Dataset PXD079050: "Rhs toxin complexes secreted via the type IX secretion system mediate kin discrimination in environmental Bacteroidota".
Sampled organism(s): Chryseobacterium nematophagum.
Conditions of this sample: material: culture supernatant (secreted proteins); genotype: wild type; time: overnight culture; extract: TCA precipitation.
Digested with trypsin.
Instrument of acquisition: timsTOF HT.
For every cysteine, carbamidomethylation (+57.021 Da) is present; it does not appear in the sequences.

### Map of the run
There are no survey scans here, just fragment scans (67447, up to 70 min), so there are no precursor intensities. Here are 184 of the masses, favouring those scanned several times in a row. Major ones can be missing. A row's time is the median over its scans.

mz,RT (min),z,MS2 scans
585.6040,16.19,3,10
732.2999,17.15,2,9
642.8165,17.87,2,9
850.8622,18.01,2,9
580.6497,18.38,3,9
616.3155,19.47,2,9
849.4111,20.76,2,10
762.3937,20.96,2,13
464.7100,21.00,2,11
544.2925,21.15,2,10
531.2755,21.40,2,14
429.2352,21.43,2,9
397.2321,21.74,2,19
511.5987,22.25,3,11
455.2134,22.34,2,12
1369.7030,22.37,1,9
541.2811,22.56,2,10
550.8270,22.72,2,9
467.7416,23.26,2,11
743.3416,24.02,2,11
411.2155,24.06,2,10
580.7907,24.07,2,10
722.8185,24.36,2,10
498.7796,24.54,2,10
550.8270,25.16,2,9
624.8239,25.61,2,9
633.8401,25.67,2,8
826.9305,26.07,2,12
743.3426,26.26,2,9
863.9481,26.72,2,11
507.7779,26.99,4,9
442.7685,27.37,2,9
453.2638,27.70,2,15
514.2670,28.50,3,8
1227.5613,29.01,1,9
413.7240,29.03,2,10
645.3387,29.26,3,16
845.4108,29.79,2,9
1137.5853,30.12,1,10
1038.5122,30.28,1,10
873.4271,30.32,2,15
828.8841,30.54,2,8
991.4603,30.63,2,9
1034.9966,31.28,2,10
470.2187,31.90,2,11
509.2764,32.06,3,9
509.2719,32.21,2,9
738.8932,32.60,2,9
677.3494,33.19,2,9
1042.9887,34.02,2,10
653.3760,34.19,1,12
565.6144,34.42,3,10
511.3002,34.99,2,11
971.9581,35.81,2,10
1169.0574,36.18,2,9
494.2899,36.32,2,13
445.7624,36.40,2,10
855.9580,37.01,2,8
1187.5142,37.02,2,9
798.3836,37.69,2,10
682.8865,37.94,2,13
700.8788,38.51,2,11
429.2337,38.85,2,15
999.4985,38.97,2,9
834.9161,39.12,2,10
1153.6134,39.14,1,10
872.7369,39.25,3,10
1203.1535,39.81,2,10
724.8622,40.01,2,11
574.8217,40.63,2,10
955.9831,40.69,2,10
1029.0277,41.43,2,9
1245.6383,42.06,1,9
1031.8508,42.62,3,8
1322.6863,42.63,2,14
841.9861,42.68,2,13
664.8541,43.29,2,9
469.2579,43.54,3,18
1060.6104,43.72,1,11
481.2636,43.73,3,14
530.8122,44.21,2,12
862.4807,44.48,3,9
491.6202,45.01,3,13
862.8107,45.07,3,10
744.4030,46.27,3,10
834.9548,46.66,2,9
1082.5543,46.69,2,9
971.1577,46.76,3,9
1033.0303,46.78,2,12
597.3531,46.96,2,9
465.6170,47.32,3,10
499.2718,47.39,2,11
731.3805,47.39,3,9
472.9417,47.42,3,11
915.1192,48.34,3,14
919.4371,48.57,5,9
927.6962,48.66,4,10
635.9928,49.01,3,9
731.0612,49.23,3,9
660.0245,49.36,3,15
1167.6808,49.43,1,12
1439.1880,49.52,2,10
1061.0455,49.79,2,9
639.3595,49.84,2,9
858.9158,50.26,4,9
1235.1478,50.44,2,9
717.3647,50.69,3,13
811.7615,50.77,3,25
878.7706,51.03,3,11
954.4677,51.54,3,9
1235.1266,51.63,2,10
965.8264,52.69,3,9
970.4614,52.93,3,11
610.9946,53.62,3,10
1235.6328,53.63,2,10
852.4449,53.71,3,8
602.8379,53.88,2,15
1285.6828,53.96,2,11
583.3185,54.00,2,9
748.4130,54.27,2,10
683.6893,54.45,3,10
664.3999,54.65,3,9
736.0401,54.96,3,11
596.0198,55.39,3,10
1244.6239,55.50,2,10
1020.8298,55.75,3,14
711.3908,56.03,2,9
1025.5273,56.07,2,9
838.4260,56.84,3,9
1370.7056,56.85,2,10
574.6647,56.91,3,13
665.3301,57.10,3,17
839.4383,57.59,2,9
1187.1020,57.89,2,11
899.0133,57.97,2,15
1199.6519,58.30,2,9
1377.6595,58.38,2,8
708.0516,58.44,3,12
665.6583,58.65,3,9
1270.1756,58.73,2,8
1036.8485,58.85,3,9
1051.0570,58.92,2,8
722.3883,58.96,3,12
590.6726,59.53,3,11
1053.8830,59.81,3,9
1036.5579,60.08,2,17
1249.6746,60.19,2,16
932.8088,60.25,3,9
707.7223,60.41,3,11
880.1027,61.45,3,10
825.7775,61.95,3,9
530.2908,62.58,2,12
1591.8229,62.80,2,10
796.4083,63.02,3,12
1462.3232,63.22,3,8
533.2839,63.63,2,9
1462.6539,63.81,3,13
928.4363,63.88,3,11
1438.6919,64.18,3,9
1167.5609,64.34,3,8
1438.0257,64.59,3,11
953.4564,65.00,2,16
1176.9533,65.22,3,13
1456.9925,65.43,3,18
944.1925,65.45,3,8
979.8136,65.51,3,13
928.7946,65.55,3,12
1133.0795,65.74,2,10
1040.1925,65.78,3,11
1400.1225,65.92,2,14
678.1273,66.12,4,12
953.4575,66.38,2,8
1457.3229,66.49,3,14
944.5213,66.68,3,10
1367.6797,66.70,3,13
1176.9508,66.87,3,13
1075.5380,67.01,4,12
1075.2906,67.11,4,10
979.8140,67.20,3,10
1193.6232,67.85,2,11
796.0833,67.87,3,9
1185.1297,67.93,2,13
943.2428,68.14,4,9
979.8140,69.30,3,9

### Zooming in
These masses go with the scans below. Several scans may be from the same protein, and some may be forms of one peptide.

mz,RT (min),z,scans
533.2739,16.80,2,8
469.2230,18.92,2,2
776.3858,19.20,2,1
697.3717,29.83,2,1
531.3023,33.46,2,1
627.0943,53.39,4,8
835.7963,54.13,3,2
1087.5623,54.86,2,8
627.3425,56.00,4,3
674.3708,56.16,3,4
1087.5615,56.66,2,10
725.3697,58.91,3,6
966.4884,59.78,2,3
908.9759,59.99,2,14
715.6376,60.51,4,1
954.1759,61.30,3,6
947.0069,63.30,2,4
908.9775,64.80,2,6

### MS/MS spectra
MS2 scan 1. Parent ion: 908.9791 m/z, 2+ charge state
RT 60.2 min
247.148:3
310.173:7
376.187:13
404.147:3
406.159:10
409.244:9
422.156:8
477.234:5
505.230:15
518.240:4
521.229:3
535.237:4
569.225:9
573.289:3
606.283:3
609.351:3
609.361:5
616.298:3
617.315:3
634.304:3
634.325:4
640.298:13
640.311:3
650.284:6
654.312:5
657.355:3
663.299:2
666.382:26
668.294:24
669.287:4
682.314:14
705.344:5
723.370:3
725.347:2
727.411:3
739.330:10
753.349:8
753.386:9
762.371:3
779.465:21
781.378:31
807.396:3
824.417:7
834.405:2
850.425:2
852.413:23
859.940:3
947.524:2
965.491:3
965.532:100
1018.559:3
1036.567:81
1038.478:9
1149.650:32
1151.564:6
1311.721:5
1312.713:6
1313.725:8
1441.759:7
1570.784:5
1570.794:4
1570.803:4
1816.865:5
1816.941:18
What each peak is:
| m/z | ion |
|---|---|
| 310.17 | y2 |
| 409.24 | y3 |
| 609.36 | y5 |
| 666.38 | y6 |
| 779.47 | y7 |
| 965.53 | y9 |
| 1036.57 | y10 |
| 1149.65 | y11 |
| 1312.71 | y12 |
| 1441.76 | y13 |
| 1570.80 | y14 |
| 376.19 | b3 |
| 505.23 | b4 |
| 668.29 | b5 |
| 781.38 | b6 |
| 852.41 | b7 |
| 1038.48 | b9 |
| 1151.56 | b10 |
| 947.52 | y9-18 |
| 1018.56 | y10-18 |
| 850.43 | y15-18^2+ |
| 650.28 | b5-18 |
| 834.41 | b7-18 |
| 477.23 | a4 |
| 640.30 | a5 |
| 753.39 | a6 |
| 824.42 | a7 |
| 1816.94 | parent |
| 404.15 | internal EEY-18 |
| 406.16 | internal FEE |
| 422.16 | internal EEY |
| 535.24 | internal EEYL |
| 569.23 | internal FEEY |
| 1313.73 | y12 isotope |
Likeliest peptide: VFEEYLAGELGSLVYK
P(correct): 99%

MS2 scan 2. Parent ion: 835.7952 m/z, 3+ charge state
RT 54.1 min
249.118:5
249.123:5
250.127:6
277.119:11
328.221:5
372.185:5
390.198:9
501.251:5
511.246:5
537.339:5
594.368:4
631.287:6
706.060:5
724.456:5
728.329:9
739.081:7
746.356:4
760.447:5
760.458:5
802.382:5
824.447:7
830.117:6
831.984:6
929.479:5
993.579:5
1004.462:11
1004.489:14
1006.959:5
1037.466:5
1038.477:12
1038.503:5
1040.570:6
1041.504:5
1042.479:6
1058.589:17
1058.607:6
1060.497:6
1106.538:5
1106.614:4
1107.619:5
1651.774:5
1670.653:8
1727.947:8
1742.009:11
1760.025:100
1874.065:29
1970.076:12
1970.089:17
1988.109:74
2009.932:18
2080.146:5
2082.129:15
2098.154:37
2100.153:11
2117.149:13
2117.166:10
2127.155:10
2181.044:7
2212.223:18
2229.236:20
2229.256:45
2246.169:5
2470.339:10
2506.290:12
What each peak is:
| m/z | ion |
|---|---|
| 760.46 | y6 |
| 831.98 | y14^2+ |
| 1760.03 | y15 |
| 1874.07 | y16 |
| 1988.11 | y17 |
| 1058.59 | y18^2+ |
| 706.06 | y18^3+ |
| 2229.26 | y19 |
| 277.12 | b2 |
| 2246.17 | b19 |
| 1742.01 | y15-18 |
| 1970.09 | y17-18 |
| 2098.15 | y18-18 |
| 2212.22 | y19-17 |
| 1106.61 | y19-17^2+ |
| 249.12 | a2 |
| 830.12 | parent-17^3+ |
Likeliest peptide: EFLQNNPSEFILLSIKKEDLK
P(correct): 90%

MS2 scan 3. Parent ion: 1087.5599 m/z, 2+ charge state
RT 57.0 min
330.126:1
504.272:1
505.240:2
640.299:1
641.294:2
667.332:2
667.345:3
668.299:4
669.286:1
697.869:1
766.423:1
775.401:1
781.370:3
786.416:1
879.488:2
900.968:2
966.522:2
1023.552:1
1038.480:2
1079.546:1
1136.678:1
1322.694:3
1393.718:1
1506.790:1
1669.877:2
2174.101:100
Compared with scan 1, this peptide measures about 357.16 Da heavier. Recurring here: that scan's b5, b6 and b9. Shifted by that mass: scan 1's y2 to 667.35 (y5 here), y3 to 766.42 (y6 here), y5 to 966.52 (y8 here), y6 to 1023.55 (y9 here), y9 to 1322.69 (y12 here).
What each peak is:
| m/z | ion |
|---|---|
| 504.27 | y4 |
| 667.35 | y5 |
| 766.42 | y6 |
| 879.49 | y7 |
| 966.52 | y8 |
| 1023.55 | y9 |
| 1322.69 | y12 |
| 1393.72 | y13 |
| 1506.79 | y14 |
| 1669.88 | y15 |
| 668.30 | b5 |
| 781.37 | b6 |
| 1038.48 | b9 |
| 640.30 | a5 |
| 2174.10 | parent |
Likeliest peptide: VFEEYLAGELGSLVYKDNK
P(correct): 99%

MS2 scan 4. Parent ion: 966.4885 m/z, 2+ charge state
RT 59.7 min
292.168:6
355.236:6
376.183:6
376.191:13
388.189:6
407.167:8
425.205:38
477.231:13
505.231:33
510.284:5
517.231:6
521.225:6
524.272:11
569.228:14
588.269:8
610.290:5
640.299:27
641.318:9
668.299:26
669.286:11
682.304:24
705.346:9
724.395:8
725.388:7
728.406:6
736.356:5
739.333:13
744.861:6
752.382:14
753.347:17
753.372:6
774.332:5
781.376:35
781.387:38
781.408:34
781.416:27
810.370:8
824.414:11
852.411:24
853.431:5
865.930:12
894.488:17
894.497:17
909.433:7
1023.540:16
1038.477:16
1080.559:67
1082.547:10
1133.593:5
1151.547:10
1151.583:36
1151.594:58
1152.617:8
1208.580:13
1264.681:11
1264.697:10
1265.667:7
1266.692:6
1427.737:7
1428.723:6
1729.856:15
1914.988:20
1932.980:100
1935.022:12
Compared with scan 1, this peptide measures about 115.02 Da heavier. Recurring here: scan 1's b3, b4, b5, b6, b7, b9 and b10. Shifted by that mass: scan 1's y3 to 524.27 (y4 here), y5 to 724.40 (y6 here), y6 to 781.41 (y7 here), y7 to 894.50 (y8 here), y9 to 1080.56 (y10 here).
What each peak is:
| m/z | ion |
|---|---|
| 425.21 | y3 |
| 524.27 | y4 |
| 724.40 | y6 |
| 781.41 | y7 |
| 894.50 | y8 |
| 1023.54 | y9 |
| 1080.56 | y10 |
| 1151.59 | y11 |
| 1264.68 | y12 |
| 1427.74 | y13 |
| 376.18 | b3 |
| 505.23 | b4 |
| 668.30 | b5 |
| 781.38 | b6 |
| 852.41 | b7 |
| 909.43 | b8 |
| 1038.48 | b9 |
| 1151.55 | b10 |
| 1208.58 | b11 |
| 1133.59 | y11-18 |
| 477.23 | a4 |
| 640.30 | a5 |
| 824.41 | a7 |
| 569.23 | internal FEEY |
Likeliest peptide: VFEEYLAGELGSLVYKD
P(correct): 99%

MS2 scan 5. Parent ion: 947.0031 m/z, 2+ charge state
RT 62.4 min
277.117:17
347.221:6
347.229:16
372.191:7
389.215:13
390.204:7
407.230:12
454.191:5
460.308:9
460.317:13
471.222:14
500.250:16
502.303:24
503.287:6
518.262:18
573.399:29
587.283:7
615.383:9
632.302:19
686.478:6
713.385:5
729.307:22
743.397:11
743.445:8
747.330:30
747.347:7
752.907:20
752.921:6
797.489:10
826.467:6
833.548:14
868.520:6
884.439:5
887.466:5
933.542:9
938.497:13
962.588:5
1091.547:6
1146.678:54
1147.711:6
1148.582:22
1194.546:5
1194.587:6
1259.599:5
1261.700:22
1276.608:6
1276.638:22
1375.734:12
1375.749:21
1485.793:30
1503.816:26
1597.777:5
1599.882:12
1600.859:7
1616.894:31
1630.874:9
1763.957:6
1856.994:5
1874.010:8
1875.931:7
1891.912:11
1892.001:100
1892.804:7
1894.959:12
Relative to scan 2, this peptide measures about 612.37 Da lighter. The peaks in common include that scan's b2. Moved by the same mass: that scan's y16 to 1261.70 (y11 here), y17 to 1375.75 (y12 here), y19 to 1616.89 (y14 here).
What each peak is:
| m/z | ion |
|---|---|
| 347.23 | y3 |
| 460.32 | y4 |
| 573.40 | y5 |
| 686.48 | y6 |
| 833.55 | y7 |
| 962.59 | y8 |
| 1146.68 | y10 |
| 1261.70 | y11 |
| 1375.75 | y12 |
| 1503.82 | y13 |
| 1616.89 | y14 |
| 1763.96 | y15 |
| 277.12 | b2 |
| 390.20 | b3 |
| 518.26 | b4 |
| 632.30 | b5 |
| 747.33 | b6 |
| 1485.79 | y13-18 |
| 743.40 | y13-18^2+ |
| 1599.88 | y14-17 |
| 372.19 | b3-18 |
| 500.25 | b4-18 |
| 729.31 | b6-18 |
| 938.50 | parent-17^2+ |
| 471.22 | internal LQNN(+0.98) |
| 503.29 | internal EFIL |
Likeliest peptide: EFLQNN(+0.98)PSEFILLSIK
P(correct): 99%

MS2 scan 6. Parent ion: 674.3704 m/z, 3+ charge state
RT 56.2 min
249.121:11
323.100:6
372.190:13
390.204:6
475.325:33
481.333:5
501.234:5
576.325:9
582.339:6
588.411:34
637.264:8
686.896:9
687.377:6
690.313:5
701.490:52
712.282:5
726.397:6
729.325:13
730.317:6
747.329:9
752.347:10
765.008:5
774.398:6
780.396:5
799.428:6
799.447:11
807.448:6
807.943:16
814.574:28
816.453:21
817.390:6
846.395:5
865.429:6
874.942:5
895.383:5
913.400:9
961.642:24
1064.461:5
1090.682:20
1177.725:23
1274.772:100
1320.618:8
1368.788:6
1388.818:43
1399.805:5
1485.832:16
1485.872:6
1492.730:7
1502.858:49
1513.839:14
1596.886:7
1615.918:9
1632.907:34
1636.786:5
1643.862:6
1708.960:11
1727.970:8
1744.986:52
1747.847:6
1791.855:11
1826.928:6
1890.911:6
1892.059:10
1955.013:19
Relative to scan 5, this peptide measures about 128.10 Da heavier. The peaks in common include scan 5's b3 and b6. Shifted by that mass: scan 5's y3 to 475.33 (y4 here), y4 to 588.41 (y5 here), y5 to 701.49 (y6 here), y6 to 814.57 (y7 here), y7 to 961.64 (y8 here).
What each peak is:
| m/z | ion |
|---|---|
| 475.33 | y4 |
| 588.41 | y5 |
| 701.49 | y6 |
| 814.57 | y7 |
| 961.64 | y8 |
| 481.33 | y8^2+ |
| 1090.68 | y9 |
| 1177.73 | y10 |
| 1274.77 | y11 |
| 1388.82 | y12 |
| 1502.86 | y13 |
| 816.45 | y14^2+ |
| 1744.99 | y15 |
| 1892.06 | y16 |
| 390.20 | b3 |
| 747.33 | b6 |
| 1320.62 | b11 |
| 1485.83 | y13-17 |
| 807.45 | y14-18^2+ |
| 807.94 | y14-17^2+ |
| 1727.97 | y15-17 |
| 372.19 | b3-18 |
| 501.23 | b4-18 |
| 729.33 | b6-18 |
| 730.32 | b6-17 |
| 913.40 | b8-18 |
| 249.12 | a2 |
Likeliest peptide: EFLQ(+0.98)NNPSEFILLSIKK
P(correct): 95%

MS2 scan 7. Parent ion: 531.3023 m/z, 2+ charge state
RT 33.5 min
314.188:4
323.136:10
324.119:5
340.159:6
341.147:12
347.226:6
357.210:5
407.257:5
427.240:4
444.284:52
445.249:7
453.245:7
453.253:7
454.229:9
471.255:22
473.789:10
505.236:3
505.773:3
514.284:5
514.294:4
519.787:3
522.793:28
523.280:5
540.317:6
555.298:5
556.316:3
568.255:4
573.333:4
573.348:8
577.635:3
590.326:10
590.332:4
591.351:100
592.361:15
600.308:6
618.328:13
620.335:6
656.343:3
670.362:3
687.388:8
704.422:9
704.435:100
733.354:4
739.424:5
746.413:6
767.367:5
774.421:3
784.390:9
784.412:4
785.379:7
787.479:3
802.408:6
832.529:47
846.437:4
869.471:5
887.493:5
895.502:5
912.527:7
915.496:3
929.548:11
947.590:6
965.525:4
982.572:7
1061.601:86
What each peak is:
| m/z | ion |
|---|---|
| 347.23 | y3 |
| 444.28 | y4 |
| 591.35 | y5 |
| 704.44 | y6 |
| 832.53 | y7 |
| 473.79 | y8^2+ |
| 471.26 | b4 |
| 618.33 | b5 |
| 802.41 | b7 |
| 915.50 | b8 |
| 573.33 | y5-18 |
| 929.55 | y8-17 |
| 340.16 | b3-18 |
| 341.15 | b3-17 |
| 453.25 | b4-18 |
| 454.23 | b4-17 |
| 600.31 | b5-18 |
| 784.39 | b7-18 |
| 785.38 | b7-17 |
| 590.33 | a5 |
| 522.79 | parent-17^2+ |
| 1061.60 | parent |
Likeliest peptide: DNKIFPSIK
P(correct): 99%

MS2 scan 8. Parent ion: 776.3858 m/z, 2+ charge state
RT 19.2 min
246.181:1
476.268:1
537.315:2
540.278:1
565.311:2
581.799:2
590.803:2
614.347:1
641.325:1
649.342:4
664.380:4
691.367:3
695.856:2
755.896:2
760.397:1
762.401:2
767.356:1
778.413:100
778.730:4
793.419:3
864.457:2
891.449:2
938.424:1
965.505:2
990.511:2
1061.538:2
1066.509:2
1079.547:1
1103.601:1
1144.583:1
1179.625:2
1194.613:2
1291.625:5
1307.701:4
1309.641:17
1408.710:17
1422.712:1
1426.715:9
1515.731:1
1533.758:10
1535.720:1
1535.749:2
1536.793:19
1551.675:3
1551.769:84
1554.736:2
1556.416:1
What each peak is:
| m/z | ion |
|---|---|
| 938.42 | y8 |
| 1066.51 | y9 |
| 1194.61 | y10 |
| 1307.70 | y11 |
| 1422.71 | y12 |
| 614.35 | b5 |
| 1551.77 | parent |
Likeliest peptide: EDLKKDNTDQFAK
P(correct): 90%

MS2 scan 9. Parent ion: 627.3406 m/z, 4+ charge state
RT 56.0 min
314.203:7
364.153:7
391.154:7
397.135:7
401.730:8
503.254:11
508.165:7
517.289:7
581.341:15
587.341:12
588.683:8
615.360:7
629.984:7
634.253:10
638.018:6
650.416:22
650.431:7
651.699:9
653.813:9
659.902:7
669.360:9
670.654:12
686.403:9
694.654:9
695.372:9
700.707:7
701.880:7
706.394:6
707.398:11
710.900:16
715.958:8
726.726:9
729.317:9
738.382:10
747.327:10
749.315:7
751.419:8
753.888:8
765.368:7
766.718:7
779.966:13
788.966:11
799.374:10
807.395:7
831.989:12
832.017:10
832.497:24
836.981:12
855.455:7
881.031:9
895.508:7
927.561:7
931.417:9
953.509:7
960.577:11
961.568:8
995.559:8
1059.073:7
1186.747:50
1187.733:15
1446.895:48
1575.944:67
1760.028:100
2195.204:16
What each peak is:
| m/z | ion |
|---|---|
| 960.58 | y8 |
| 1186.75 | y10 |
| 650.42 | y11^2+ |
| 1446.90 | y12 |
| 1575.94 | y13 |
| 831.99 | y14^2+ |
| 1760.03 | y15 |
| 587.34 | y15^3+ |
| 1059.07 | y18^2+ |
| 706.39 | y18^3+ |
| 747.33 | b6 |
| 931.42 | b8 |
| 779.97 | y13-17^2+ |
| 729.32 | b6-18 |
| 364.15 | internal SEF |
| 832.50 | y14^2+ isotope |
Likeliest peptide: EFLQ(+0.98)NNPSEFILLSIKKEDLK
P(correct): 35%
Alternatives: EFLQN(+0.98)NPSEFILLSIKKEDLK - 25%; EFLQNN(+0.98)PSEFILLSIKKEDLK - 25%
The fragments leave the site open.

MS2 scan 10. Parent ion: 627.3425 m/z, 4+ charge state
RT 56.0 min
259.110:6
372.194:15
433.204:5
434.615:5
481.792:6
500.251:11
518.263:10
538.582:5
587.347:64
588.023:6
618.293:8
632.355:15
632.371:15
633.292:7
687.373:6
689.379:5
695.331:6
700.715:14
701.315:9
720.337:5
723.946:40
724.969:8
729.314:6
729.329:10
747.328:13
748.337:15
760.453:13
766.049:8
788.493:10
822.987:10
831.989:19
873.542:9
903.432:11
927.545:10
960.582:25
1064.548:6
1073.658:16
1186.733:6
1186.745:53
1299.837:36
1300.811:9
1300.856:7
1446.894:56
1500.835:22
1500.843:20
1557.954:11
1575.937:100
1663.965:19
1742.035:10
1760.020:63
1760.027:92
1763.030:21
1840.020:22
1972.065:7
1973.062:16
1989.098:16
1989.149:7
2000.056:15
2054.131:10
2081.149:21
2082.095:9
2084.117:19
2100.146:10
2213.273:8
Compared with scan 2, the neutral mass is about 0.98 Da heavier. The peaks in common include that scan's y6, y14^2+ and y15. Moved by the same mass: scan 2's y17 to 1989.10.
What each peak is:
| m/z | ion |
|---|---|
| 632.36 | y5 |
| 760.45 | y6 |
| 873.54 | y7 |
| 960.58 | y8 |
| 1073.66 | y9 |
| 1186.75 | y10 |
| 1299.84 | y11 |
| 1446.89 | y12 |
| 723.95 | y12^2+ |
| 1575.94 | y13 |
| 831.99 | y14^2+ |
| 1760.02 | y15 |
| 587.35 | y15^3+ |
| 1989.10 | y17 |
| 518.26 | b4 |
| 633.29 | b5 |
| 747.33 | b6 |
| 822.99 | y14-18^2+ |
| 1742.04 | y15-18 |
| 1972.07 | y17-17 |
| 2100.15 | y18-17 |
| 259.11 | b2-18 |
| 372.19 | b3-18 |
| 500.25 | b4-18 |
| 729.31 | b6-18 |
| 687.37 | internal PSEFIL |
| 1973.06 | y17-17 isotope |
Likeliest peptide: EFLQN(+0.98)NPSEFILLSIKKEDLK
P(correct): 75%
Alternatives: EFLQNN(+0.98)PSEFILLSIKKEDLK - 20%
The fragments leave the site open.

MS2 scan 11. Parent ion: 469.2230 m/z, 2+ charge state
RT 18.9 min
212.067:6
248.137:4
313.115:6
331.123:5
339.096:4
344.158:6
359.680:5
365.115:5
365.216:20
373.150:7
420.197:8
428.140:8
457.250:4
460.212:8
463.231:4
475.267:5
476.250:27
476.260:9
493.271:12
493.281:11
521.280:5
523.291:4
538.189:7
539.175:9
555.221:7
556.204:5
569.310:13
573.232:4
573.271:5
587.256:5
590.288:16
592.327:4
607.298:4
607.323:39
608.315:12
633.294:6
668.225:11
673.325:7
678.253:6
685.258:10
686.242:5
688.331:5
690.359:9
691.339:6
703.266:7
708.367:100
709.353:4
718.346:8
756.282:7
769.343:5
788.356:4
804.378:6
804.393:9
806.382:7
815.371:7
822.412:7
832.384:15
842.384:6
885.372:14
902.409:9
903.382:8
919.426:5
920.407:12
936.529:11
What each peak is:
| m/z | ion |
|---|---|
| 365.22 | y3 |
| 493.28 | y4 |
| 607.32 | y5 |
| 708.37 | y6 |
| 822.41 | y7 |
| 331.12 | b3 |
| 573.23 | b5 |
| 475.27 | y4-18 |
| 476.25 | y4-17 |
| 590.29 | y5-17 |
| 690.36 | y6-18 |
| 691.34 | y6-17 |
| 804.39 | y7-18 |
| 212.07 | b2-18 |
| 313.12 | b3-18 |
| 428.14 | b4-17 |
| 555.22 | b5-18 |
| 556.20 | b5-17 |
| 703.27 | b6-17 |
| 460.21 | parent-18^2+ |
| 344.16 | internal TNQ |
Likeliest peptide: DNTNQFAK
P(correct): 99%

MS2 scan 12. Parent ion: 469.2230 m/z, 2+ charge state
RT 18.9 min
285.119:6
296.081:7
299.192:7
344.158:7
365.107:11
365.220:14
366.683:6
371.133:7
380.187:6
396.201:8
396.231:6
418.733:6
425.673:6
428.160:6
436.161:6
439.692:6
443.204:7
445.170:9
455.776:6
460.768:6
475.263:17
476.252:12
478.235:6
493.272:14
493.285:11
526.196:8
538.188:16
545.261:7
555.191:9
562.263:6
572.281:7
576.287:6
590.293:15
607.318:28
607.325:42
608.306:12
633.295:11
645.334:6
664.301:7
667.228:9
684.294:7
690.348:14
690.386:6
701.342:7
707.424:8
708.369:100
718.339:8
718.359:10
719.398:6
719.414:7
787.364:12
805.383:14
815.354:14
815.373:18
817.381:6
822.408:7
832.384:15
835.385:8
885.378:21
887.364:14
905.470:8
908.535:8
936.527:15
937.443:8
Same precursor as scan 11 and at about the same time. The peaks in common include that scan's y3, y4, y5, y6 and y7.
What each peak is:
| m/z | ion |
|---|---|
| 365.22 | y3 |
| 493.27 | y4 |
| 607.32 | y5 |
| 708.37 | y6 |
| 822.41 | y7 |
| 445.17 | b4 |
| 475.26 | y4-18 |
| 476.25 | y4-17 |
| 590.29 | y5-17 |
| 690.35 | y6-18 |
| 805.38 | y7-17 |
| 937.44 | parent |
| 344.16 | internal TNQ |
Likeliest peptide: DNTNQFAK
P(correct): 99%

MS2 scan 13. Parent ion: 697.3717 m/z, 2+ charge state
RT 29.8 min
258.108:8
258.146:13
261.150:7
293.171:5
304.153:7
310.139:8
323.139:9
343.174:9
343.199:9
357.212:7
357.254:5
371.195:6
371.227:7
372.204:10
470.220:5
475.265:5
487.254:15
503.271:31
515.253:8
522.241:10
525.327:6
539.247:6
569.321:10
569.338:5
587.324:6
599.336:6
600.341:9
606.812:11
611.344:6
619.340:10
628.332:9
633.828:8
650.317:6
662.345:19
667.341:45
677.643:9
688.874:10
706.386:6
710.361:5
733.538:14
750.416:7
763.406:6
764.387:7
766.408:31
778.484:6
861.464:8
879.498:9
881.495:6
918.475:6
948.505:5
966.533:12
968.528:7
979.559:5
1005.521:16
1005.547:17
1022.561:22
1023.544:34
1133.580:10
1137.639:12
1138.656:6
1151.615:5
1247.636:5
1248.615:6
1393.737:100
Compared with scan 3, this peptide measures about 780.38 Da lighter. Shared peaks include scan 3's y5, y6, y7, y8 and y9. Shifted by that mass: that scan's b9 to 258.11 (b3 here).
What each peak is:
| m/z | ion |
|---|---|
| 667.34 | y5 |
| 766.41 | y6 |
| 879.50 | y7 |
| 966.53 | y8 |
| 1023.54 | y9 |
| 258.11 | b3 |
| 371.20 | b4 |
| 515.25 | b6 |
| 628.33 | b7 |
| 1133.58 | b11 |
| 1247.64 | b12 |
| 487.25 | y4-17 |
| 650.32 | y5-17 |
| 948.51 | y8-18 |
| 1005.55 | y9-18 |
| 503.27 | y9-18^2+ |
| 343.20 | a4 |
| 600.34 | a7 |
| 1393.74 | parent |
| 258.15 | internal LGS |
| 357.21 | internal GSLV |
| 371.23 | internal LGSL |
Likeliest peptide: AGELGSLVYKDNK
P(correct): 99%

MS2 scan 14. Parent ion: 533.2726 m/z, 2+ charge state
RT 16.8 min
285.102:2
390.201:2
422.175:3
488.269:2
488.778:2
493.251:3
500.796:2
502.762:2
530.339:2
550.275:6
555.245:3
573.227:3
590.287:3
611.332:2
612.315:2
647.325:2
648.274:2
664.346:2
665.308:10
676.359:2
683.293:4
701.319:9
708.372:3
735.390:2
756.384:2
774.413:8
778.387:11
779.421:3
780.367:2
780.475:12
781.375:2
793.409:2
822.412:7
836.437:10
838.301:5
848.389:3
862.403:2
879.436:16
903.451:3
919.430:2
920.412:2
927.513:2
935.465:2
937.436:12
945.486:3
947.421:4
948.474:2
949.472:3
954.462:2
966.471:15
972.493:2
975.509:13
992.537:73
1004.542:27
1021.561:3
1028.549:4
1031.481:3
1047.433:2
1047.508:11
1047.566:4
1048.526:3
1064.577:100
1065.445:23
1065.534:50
Compared with scan 11, this peptide measures about 128.10 Da heavier. The peaks in common include scan 11's y6 and y7. Moved by the same mass: scan 11's b5 to 701.32 (b6 here).
What each peak is:
| m/z | ion |
|---|---|
| 708.37 | y6 |
| 822.41 | y7 |
| 937.44 | y8 |
| 701.32 | b6 |
| 848.39 | b7 |
| 919.43 | b8 |
| 590.29 | y5-17 |
| 920.41 | y8-17 |
| 555.25 | b5-18 |
| 1065.53 | parent |
Likeliest peptide: KDNTNQFAK
P(correct): 90%
Apparently also in the isolation window: VSTIDKCSR (2+, m/z 533.27): y4 550.28, y5 665.31, y6 778.39, y7 879.44, y8 966.47

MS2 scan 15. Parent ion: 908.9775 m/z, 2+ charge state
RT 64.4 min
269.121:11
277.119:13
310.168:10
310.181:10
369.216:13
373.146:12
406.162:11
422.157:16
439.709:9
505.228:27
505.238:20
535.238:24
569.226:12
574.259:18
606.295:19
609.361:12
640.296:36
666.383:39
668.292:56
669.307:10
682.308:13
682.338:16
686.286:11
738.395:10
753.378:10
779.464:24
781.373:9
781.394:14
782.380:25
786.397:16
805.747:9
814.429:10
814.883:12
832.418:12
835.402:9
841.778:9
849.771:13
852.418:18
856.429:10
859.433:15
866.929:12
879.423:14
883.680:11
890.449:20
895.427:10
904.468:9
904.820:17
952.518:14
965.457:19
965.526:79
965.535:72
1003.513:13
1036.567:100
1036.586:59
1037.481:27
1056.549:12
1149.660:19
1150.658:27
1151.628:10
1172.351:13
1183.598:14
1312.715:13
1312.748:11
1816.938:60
The same precursor as scan 1, but 4 min later. The peaks in common include that scan's y2, y5, y6, y7, y9, y10, y11 and y12.
What each peak is:
| m/z | ion |
|---|---|
| 310.18 | y2 |
| 609.36 | y5 |
| 666.38 | y6 |
| 779.46 | y7 |
| 965.53 | y9 |
| 1036.57 | y10 |
| 1149.66 | y11 |
| 1312.72 | y12 |
| 859.43 | y15^2+ |
| 505.23 | b4 |
| 668.29 | b5 |
| 781.37 | b6 |
| 852.42 | b7 |
| 640.30 | a5 |
| 753.38 | a6 |
| 1816.94 | parent |
| 406.16 | internal FEE |
| 422.16 | internal EEY |
| 535.24 | internal EEYL |
| 569.23 | internal FEEY |
| 1150.66 | y11 isotope |
Likeliest peptide: VFEEYLAGELGSLVYK
P(correct): 99%

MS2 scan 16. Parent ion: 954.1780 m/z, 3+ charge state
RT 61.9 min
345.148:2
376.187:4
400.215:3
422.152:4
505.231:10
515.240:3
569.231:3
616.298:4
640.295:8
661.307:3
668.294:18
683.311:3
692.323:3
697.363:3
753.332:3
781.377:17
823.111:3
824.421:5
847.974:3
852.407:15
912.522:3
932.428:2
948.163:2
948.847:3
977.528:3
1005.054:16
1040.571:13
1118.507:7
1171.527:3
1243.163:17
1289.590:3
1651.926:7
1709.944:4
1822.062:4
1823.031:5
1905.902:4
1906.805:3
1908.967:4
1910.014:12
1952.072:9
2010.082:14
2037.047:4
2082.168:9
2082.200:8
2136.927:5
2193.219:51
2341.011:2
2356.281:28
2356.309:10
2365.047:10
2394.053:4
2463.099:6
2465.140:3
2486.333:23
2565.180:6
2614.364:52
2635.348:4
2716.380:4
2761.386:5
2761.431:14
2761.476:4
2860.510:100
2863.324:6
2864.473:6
Against scan 3, the neutral mass is about 686.41 Da heavier. Recurring here: that scan's b5 and b6. Shifted by that mass: scan 3's y9 to 1709.94 (y15 here), y14 to 2193.22 (y20 here), y15 to 2356.28 (y21 here).
What each peak is:
| m/z | ion |
|---|---|
| 1709.94 | y15 |
| 1823.03 | y16 |
| 1952.07 | y17 |
| 1005.05 | y18^2+ |
| 1040.57 | y19^2+ |
| 2193.22 | y20 |
| 2356.28 | y21 |
| 1243.16 | y22^2+ |
| 2614.36 | y23 |
| 2761.43 | y24 |
| 376.19 | b3 |
| 505.23 | b4 |
| 668.29 | b5 |
| 781.38 | b6 |
| 852.41 | b7 |
| 640.30 | a5 |
| 824.42 | a7 |
| 948.16 | parent-18^3+ |
| 2860.51 | parent |
Likeliest peptide: VFEEYLAGELGSLVYKDN(+0.98)KIFPSIK
P(correct): 55%

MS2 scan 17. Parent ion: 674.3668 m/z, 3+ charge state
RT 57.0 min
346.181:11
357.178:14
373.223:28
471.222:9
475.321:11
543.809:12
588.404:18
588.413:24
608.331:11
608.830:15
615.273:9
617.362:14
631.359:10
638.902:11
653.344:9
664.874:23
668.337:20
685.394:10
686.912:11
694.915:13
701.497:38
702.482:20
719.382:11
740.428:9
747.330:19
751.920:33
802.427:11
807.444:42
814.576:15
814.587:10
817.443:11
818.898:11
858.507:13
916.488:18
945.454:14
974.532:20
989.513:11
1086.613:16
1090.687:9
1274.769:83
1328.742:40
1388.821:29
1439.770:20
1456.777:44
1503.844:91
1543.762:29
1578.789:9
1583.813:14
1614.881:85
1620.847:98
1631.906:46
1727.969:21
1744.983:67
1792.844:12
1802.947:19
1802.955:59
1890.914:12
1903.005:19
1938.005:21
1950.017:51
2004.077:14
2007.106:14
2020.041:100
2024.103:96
The same precursor as scan 6. The peaks in common include scan 6's y4, y5, y6, y7, y9, y11, y12 and y15.
What each peak is:
| m/z | ion |
|---|---|
| 475.32 | y4 |
| 588.40 | y5 |
| 701.50 | y6 |
| 814.58 | y7 |
| 1090.69 | y9 |
| 1274.77 | y11 |
| 1388.82 | y12 |
| 694.92 | y12^2+ |
| 751.92 | y13^2+ |
| 1631.91 | y14 |
| 1744.98 | y15 |
| 631.36 | y16^3+ |
| 747.33 | b6 |
| 1614.88 | y14-17 |
| 807.44 | y14-18^2+ |
| 1727.97 | y15-17 |
| 615.27 | b5-18 |
| 357.18 | internal LQ(+0.98)N |
| 471.22 | internal LQ(+0.98)NN |
Likeliest peptide: EFLQ(+0.98)NNPSEFILLSIKK
P(correct): 50%
Alternatives: EFLQN(+0.98)NPSEFILLSIKK - 40%
The fragments leave the site open.

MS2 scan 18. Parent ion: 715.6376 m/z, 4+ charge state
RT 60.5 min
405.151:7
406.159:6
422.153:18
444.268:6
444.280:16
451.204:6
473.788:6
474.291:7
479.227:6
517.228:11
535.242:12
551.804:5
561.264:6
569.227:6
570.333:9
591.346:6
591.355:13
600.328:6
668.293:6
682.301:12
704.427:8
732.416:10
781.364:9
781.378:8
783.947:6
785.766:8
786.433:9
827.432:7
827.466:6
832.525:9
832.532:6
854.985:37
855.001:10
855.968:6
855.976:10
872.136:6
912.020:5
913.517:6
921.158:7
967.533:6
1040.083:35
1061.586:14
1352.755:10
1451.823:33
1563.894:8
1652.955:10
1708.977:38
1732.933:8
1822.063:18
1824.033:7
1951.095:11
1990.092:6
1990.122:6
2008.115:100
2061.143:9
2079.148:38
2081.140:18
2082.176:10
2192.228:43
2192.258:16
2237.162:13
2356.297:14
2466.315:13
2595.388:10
Compared with scan 3, this peptide measures about 685.42 Da heavier. Shared peaks include scan 3's b5 and b6. Moved by the same mass: scan 3's y5 to 1352.76 (y11 here), y6 to 1451.82 (y12 here), y9 to 1708.98 (y15 here), y12 to 2008.12 (y18 here), y13 to 2079.15 (y19 here).
What each peak is:
| m/z | ion |
|---|---|
| 444.28 | y4 |
| 591.35 | y5 |
| 704.43 | y6 |
| 832.53 | y7 |
| 473.79 | y8^2+ |
| 1061.59 | y9 |
| 1352.76 | y11 |
| 1451.82 | y12 |
| 1708.98 | y15 |
| 854.99 | y15^2+ |
| 570.33 | y15^3+ |
| 1822.06 | y16 |
| 1951.10 | y17 |
| 2008.12 | y18 |
| 2079.15 | y19 |
| 1040.08 | y19^2+ |
| 2192.23 | y20 |
| 785.77 | y21^3+ |
| 668.29 | b5 |
| 781.38 | b6 |
| 967.53 | y17-17^2+ |
| 1990.09 | y18-18 |
| 2061.14 | y19-18 |
| 2466.32 | y22-18 |
| 2595.39 | y23-18 |
| 406.16 | internal FEE |
| 422.15 | internal EEY |
| 535.24 | internal EEYL |
| 569.23 | internal FEEY |
Likeliest peptide: VFEEYLAGELGSLVYKDNKIFPSIK
P(correct): 99%

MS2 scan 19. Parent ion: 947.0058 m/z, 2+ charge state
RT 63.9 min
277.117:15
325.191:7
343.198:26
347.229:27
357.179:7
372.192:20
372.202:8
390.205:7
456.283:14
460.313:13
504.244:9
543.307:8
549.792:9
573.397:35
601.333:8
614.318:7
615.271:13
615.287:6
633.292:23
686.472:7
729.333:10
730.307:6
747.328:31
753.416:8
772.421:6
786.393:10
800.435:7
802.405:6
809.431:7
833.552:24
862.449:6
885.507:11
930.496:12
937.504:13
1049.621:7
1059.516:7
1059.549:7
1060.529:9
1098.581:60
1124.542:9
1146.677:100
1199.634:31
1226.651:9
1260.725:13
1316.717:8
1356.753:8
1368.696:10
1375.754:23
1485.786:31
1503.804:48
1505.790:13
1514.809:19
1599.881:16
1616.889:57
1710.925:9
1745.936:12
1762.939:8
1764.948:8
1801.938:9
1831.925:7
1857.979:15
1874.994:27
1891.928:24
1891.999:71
Same precursor as scan 5. A modification may sit on another residue here, which would move the fragments between the two sites. The peaks in common include that scan's y4, y5, y6, y7, y10, y12, y13 and y14.
What each peak is:
| m/z | ion |
|---|---|
| 347.23 | y3 |
| 460.31 | y4 |
| 573.40 | y5 |
| 686.47 | y6 |
| 833.55 | y7 |
| 1049.62 | y9 |
| 1146.68 | y10 |
| 1260.73 | y11 |
| 1375.75 | y12 |
| 1503.80 | y13 |
| 1616.89 | y14 |
| 277.12 | b2 |
| 390.21 | b3 |
| 633.29 | b5 |
| 747.33 | b6 |
| 1485.79 | y13-18 |
| 1599.88 | y14-17 |
| 800.44 | y14-17^2+ |
| 1745.94 | y15-18 |
| 372.19 | b3-18 |
| 615.27 | b5-18 |
| 729.33 | b6-18 |
| 730.31 | b6-17 |
| 357.18 | internal LQN(+0.98) |
| 504.24 | internal FLQN(+0.98) |
Likeliest peptide: EFLQN(+0.98)NPSEFILLSIK
P(correct): 65%
Alternatives: EFLQ(+0.98)NNPSEFILLSIK - 30%
The fragments leave the site open.

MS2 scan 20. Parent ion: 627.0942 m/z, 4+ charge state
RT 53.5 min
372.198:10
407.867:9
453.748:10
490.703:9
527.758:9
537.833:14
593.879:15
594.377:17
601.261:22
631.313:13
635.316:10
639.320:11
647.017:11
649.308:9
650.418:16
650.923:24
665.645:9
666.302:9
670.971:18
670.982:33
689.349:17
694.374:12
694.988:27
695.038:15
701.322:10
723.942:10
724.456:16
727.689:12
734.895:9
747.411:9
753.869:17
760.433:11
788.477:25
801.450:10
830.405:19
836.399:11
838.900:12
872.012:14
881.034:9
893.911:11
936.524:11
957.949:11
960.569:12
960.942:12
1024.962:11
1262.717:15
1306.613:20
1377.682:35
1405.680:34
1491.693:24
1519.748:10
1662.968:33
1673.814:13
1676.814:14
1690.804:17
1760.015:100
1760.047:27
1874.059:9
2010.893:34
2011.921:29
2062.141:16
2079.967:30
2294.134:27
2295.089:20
What each peak is:
| m/z | ion |
|---|---|
| 960.57 | y8 |
| 593.88 | y10^2+ |
| 650.42 | y11^2+ |
| 723.94 | y12^2+ |
| 788.48 | y13^2+ |
| 1662.97 | y14 |
| 1760.02 | y15 |
| 1874.06 | y16 |
| 872.01 | y15-17^2+ |
| 372.20 | b3-18 |
| 594.38 | y10^2+ isotope |
| 650.92 | y11^2+ isotope |
Likeliest peptide: EFLQNNPSEFILLSIKKEDLK
P(correct): 90%

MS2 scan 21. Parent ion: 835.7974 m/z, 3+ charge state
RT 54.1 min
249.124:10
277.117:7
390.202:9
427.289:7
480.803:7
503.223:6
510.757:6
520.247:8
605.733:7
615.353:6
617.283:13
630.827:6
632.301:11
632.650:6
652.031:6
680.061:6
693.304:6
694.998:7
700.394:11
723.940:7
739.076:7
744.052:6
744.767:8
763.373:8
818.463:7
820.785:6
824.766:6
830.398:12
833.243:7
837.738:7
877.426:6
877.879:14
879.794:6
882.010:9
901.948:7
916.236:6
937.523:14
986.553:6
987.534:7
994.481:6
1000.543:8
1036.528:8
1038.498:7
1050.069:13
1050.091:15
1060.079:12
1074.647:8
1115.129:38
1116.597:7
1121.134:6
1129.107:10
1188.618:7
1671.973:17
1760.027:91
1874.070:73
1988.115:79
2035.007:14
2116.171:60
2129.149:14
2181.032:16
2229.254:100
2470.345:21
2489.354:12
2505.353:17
Same precursor as scan 2 and at about the same time. Recurring here: scan 2's b2, y15, y16, y17 and y19.
What each peak is:
| m/z | ion |
|---|---|
| 1760.03 | y15 |
| 1874.07 | y16 |
| 1988.12 | y17 |
| 2116.17 | y18 |
| 2229.25 | y19 |
| 1115.13 | y19^2+ |
| 277.12 | b2 |
| 390.20 | b3 |
| 632.30 | b5 |
| 1050.07 | y18-17^2+ |
| 249.12 | a2 |
| 2505.35 | parent |
| 427.29 | internal ILLS |
Likeliest peptide: EFLQNNPSEFILLSIKKEDLK
P(correct): 90%

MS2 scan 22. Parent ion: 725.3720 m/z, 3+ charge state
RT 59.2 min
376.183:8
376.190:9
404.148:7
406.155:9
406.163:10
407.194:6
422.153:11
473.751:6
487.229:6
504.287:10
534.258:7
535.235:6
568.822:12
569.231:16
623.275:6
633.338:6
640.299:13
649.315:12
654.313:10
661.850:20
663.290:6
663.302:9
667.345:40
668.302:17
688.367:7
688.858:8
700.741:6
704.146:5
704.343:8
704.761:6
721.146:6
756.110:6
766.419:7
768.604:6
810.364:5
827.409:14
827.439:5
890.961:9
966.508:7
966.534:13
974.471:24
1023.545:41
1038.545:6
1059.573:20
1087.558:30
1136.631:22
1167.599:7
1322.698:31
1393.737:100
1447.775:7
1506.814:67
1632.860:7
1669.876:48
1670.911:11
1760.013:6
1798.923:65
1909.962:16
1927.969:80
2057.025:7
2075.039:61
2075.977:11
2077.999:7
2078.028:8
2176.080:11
Same neutral mass as scan 3, at another charge, but 2 min later. Recurring here: that scan's y5, y6, y8, y9, y12, y13, y14 and y15.
What each peak is:
| m/z | ion |
|---|---|
| 376.18 | y3 |
| 504.29 | y4 |
| 667.35 | y5 |
| 766.42 | y6 |
| 966.53 | y8 |
| 1023.55 | y9 |
| 1136.63 | y10 |
| 568.82 | y10^2+ |
| 633.34 | y11^2+ |
| 1322.70 | y12 |
| 661.85 | y12^2+ |
| 1393.74 | y13 |
| 1506.81 | y14 |
| 1669.88 | y15 |
| 1927.97 | y17 |
| 2075.04 | y18 |
| 376.19 | b3 |
| 668.30 | b5 |
| 1798.92 | b16 |
| 688.37 | y13-18^2+ |
| 688.86 | y13-17^2+ |
| 1909.96 | y17-18 |
| 2057.03 | y18-18 |
| 890.96 | b16-18^2+ |
| 640.30 | a5 |
| 1087.56 | parent^2+ |
| 406.16 | internal FEE |
| 407.19 | internal YKD |
Likeliest peptide: VFEEYLAGELGSLVYKDNK
P(correct): 99%

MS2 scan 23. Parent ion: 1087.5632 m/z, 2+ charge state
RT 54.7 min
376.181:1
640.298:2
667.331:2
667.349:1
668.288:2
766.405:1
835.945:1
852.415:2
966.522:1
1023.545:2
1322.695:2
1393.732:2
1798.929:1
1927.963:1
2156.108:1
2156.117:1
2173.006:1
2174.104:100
Same precursor as scan 3, but 2 min earlier. The peaks in common include that scan's b5, y5, y6, y8, y9, y12 and y13.
What each peak is:
| m/z | ion |
|---|---|
| 667.35 | y5 |
| 766.41 | y6 |
| 966.52 | y8 |
| 1023.55 | y9 |
| 1322.70 | y12 |
| 1393.73 | y13 |
| 1927.96 | y17 |
| 376.18 | b3 |
| 668.29 | b5 |
| 852.42 | b7 |
| 1798.93 | b16 |
| 640.30 | a5 |
| 2174.10 | parent |
Likeliest peptide: VFEEYLAGELGSLVYKDNK
P(correct): 90%

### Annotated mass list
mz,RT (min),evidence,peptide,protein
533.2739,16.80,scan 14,KDNTNQFAK,1-phosphatidylinositol phosphodiesterase (A0A3M7LGE2)
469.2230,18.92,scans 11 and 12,DNTNQFAK,1-phosphatidylinositol phosphodiesterase (A0A3M7LGE2)
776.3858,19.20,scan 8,EDLKKDNTDQFAK,1-phosphatidylinositol phosphodiesterase (A0A3M7LGE2) (or a close relative)
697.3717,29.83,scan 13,AGELGSLVYKDNK,1-phosphatidylinositol phosphodiesterase (A0A3M7LGE2)
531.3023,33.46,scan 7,DNKIFPSIK,1-phosphatidylinositol phosphodiesterase (A0A3M7LGE2)
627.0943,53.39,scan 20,EFLQNNPSEFILLSIKKEDLK,1-phosphatidylinositol phosphodiesterase (A0A3M7LGE2)
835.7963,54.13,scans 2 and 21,EFLQNNPSEFILLSIKKEDLK,1-phosphatidylinositol phosphodiesterase (A0A3M7LGE2)
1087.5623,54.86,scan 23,VFEEYLAGELGSLVYKDNK,1-phosphatidylinositol phosphodiesterase (A0A3M7LGE2)
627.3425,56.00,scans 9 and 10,EFLQN(+0.98)NPSEFILLSIKKEDLK (site uncertain),1-phosphatidylinositol phosphodiesterase (A0A3M7LGE2)
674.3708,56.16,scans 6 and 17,EFLQ(+0.98)NNPSEFILLSIKK,1-phosphatidylinositol phosphodiesterase (A0A3M7LGE2)
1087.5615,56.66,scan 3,VFEEYLAGELGSLVYKDNK,1-phosphatidylinositol phosphodiesterase (A0A3M7LGE2)
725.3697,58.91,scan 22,VFEEYLAGELGSLVYKDNK,1-phosphatidylinositol phosphodiesterase (A0A3M7LGE2)
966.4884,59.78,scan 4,VFEEYLAGELGSLVYKD,1-phosphatidylinositol phosphodiesterase (A0A3M7LGE2)
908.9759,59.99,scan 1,VFEEYLAGELGSLVYK,1-phosphatidylinositol phosphodiesterase (A0A3M7LGE2)
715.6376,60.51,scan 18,VFEEYLAGELGSLVYKDNKIFPSIK,1-phosphatidylinositol phosphodiesterase (A0A3M7LGE2)
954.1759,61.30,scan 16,VFEEYLAGELGSLVYKDN(+0.98)KIFPSIK (uncertain),"1-phosphatidylinositol phosphodiesterase (A0A3M7LGE2), if the peptide is right"
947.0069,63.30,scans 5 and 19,EFLQNN(+0.98)PSEFILLSIK,1-phosphatidylinositol phosphodiesterase (A0A3M7LGE2)
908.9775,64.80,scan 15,VFEEYLAGELGSLVYK,1-phosphatidylinositol phosphodiesterase (A0A3M7LGE2)

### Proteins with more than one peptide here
- Scans 1, 2, 3, 4, 5, 6, 7, 8, 9, 10, 11, 12, 13, 14, 15, 17, 18, 19, 20, 21, 22 and 23: 12 peptides of 1-phosphatidylinositol phosphodiesterase (D1632_04085, A0A3M7LGE2). These scans cover residues 137-191 of its 331 residues. 1 of the peptides could also come from a close relative. Scan 16 may belong here too.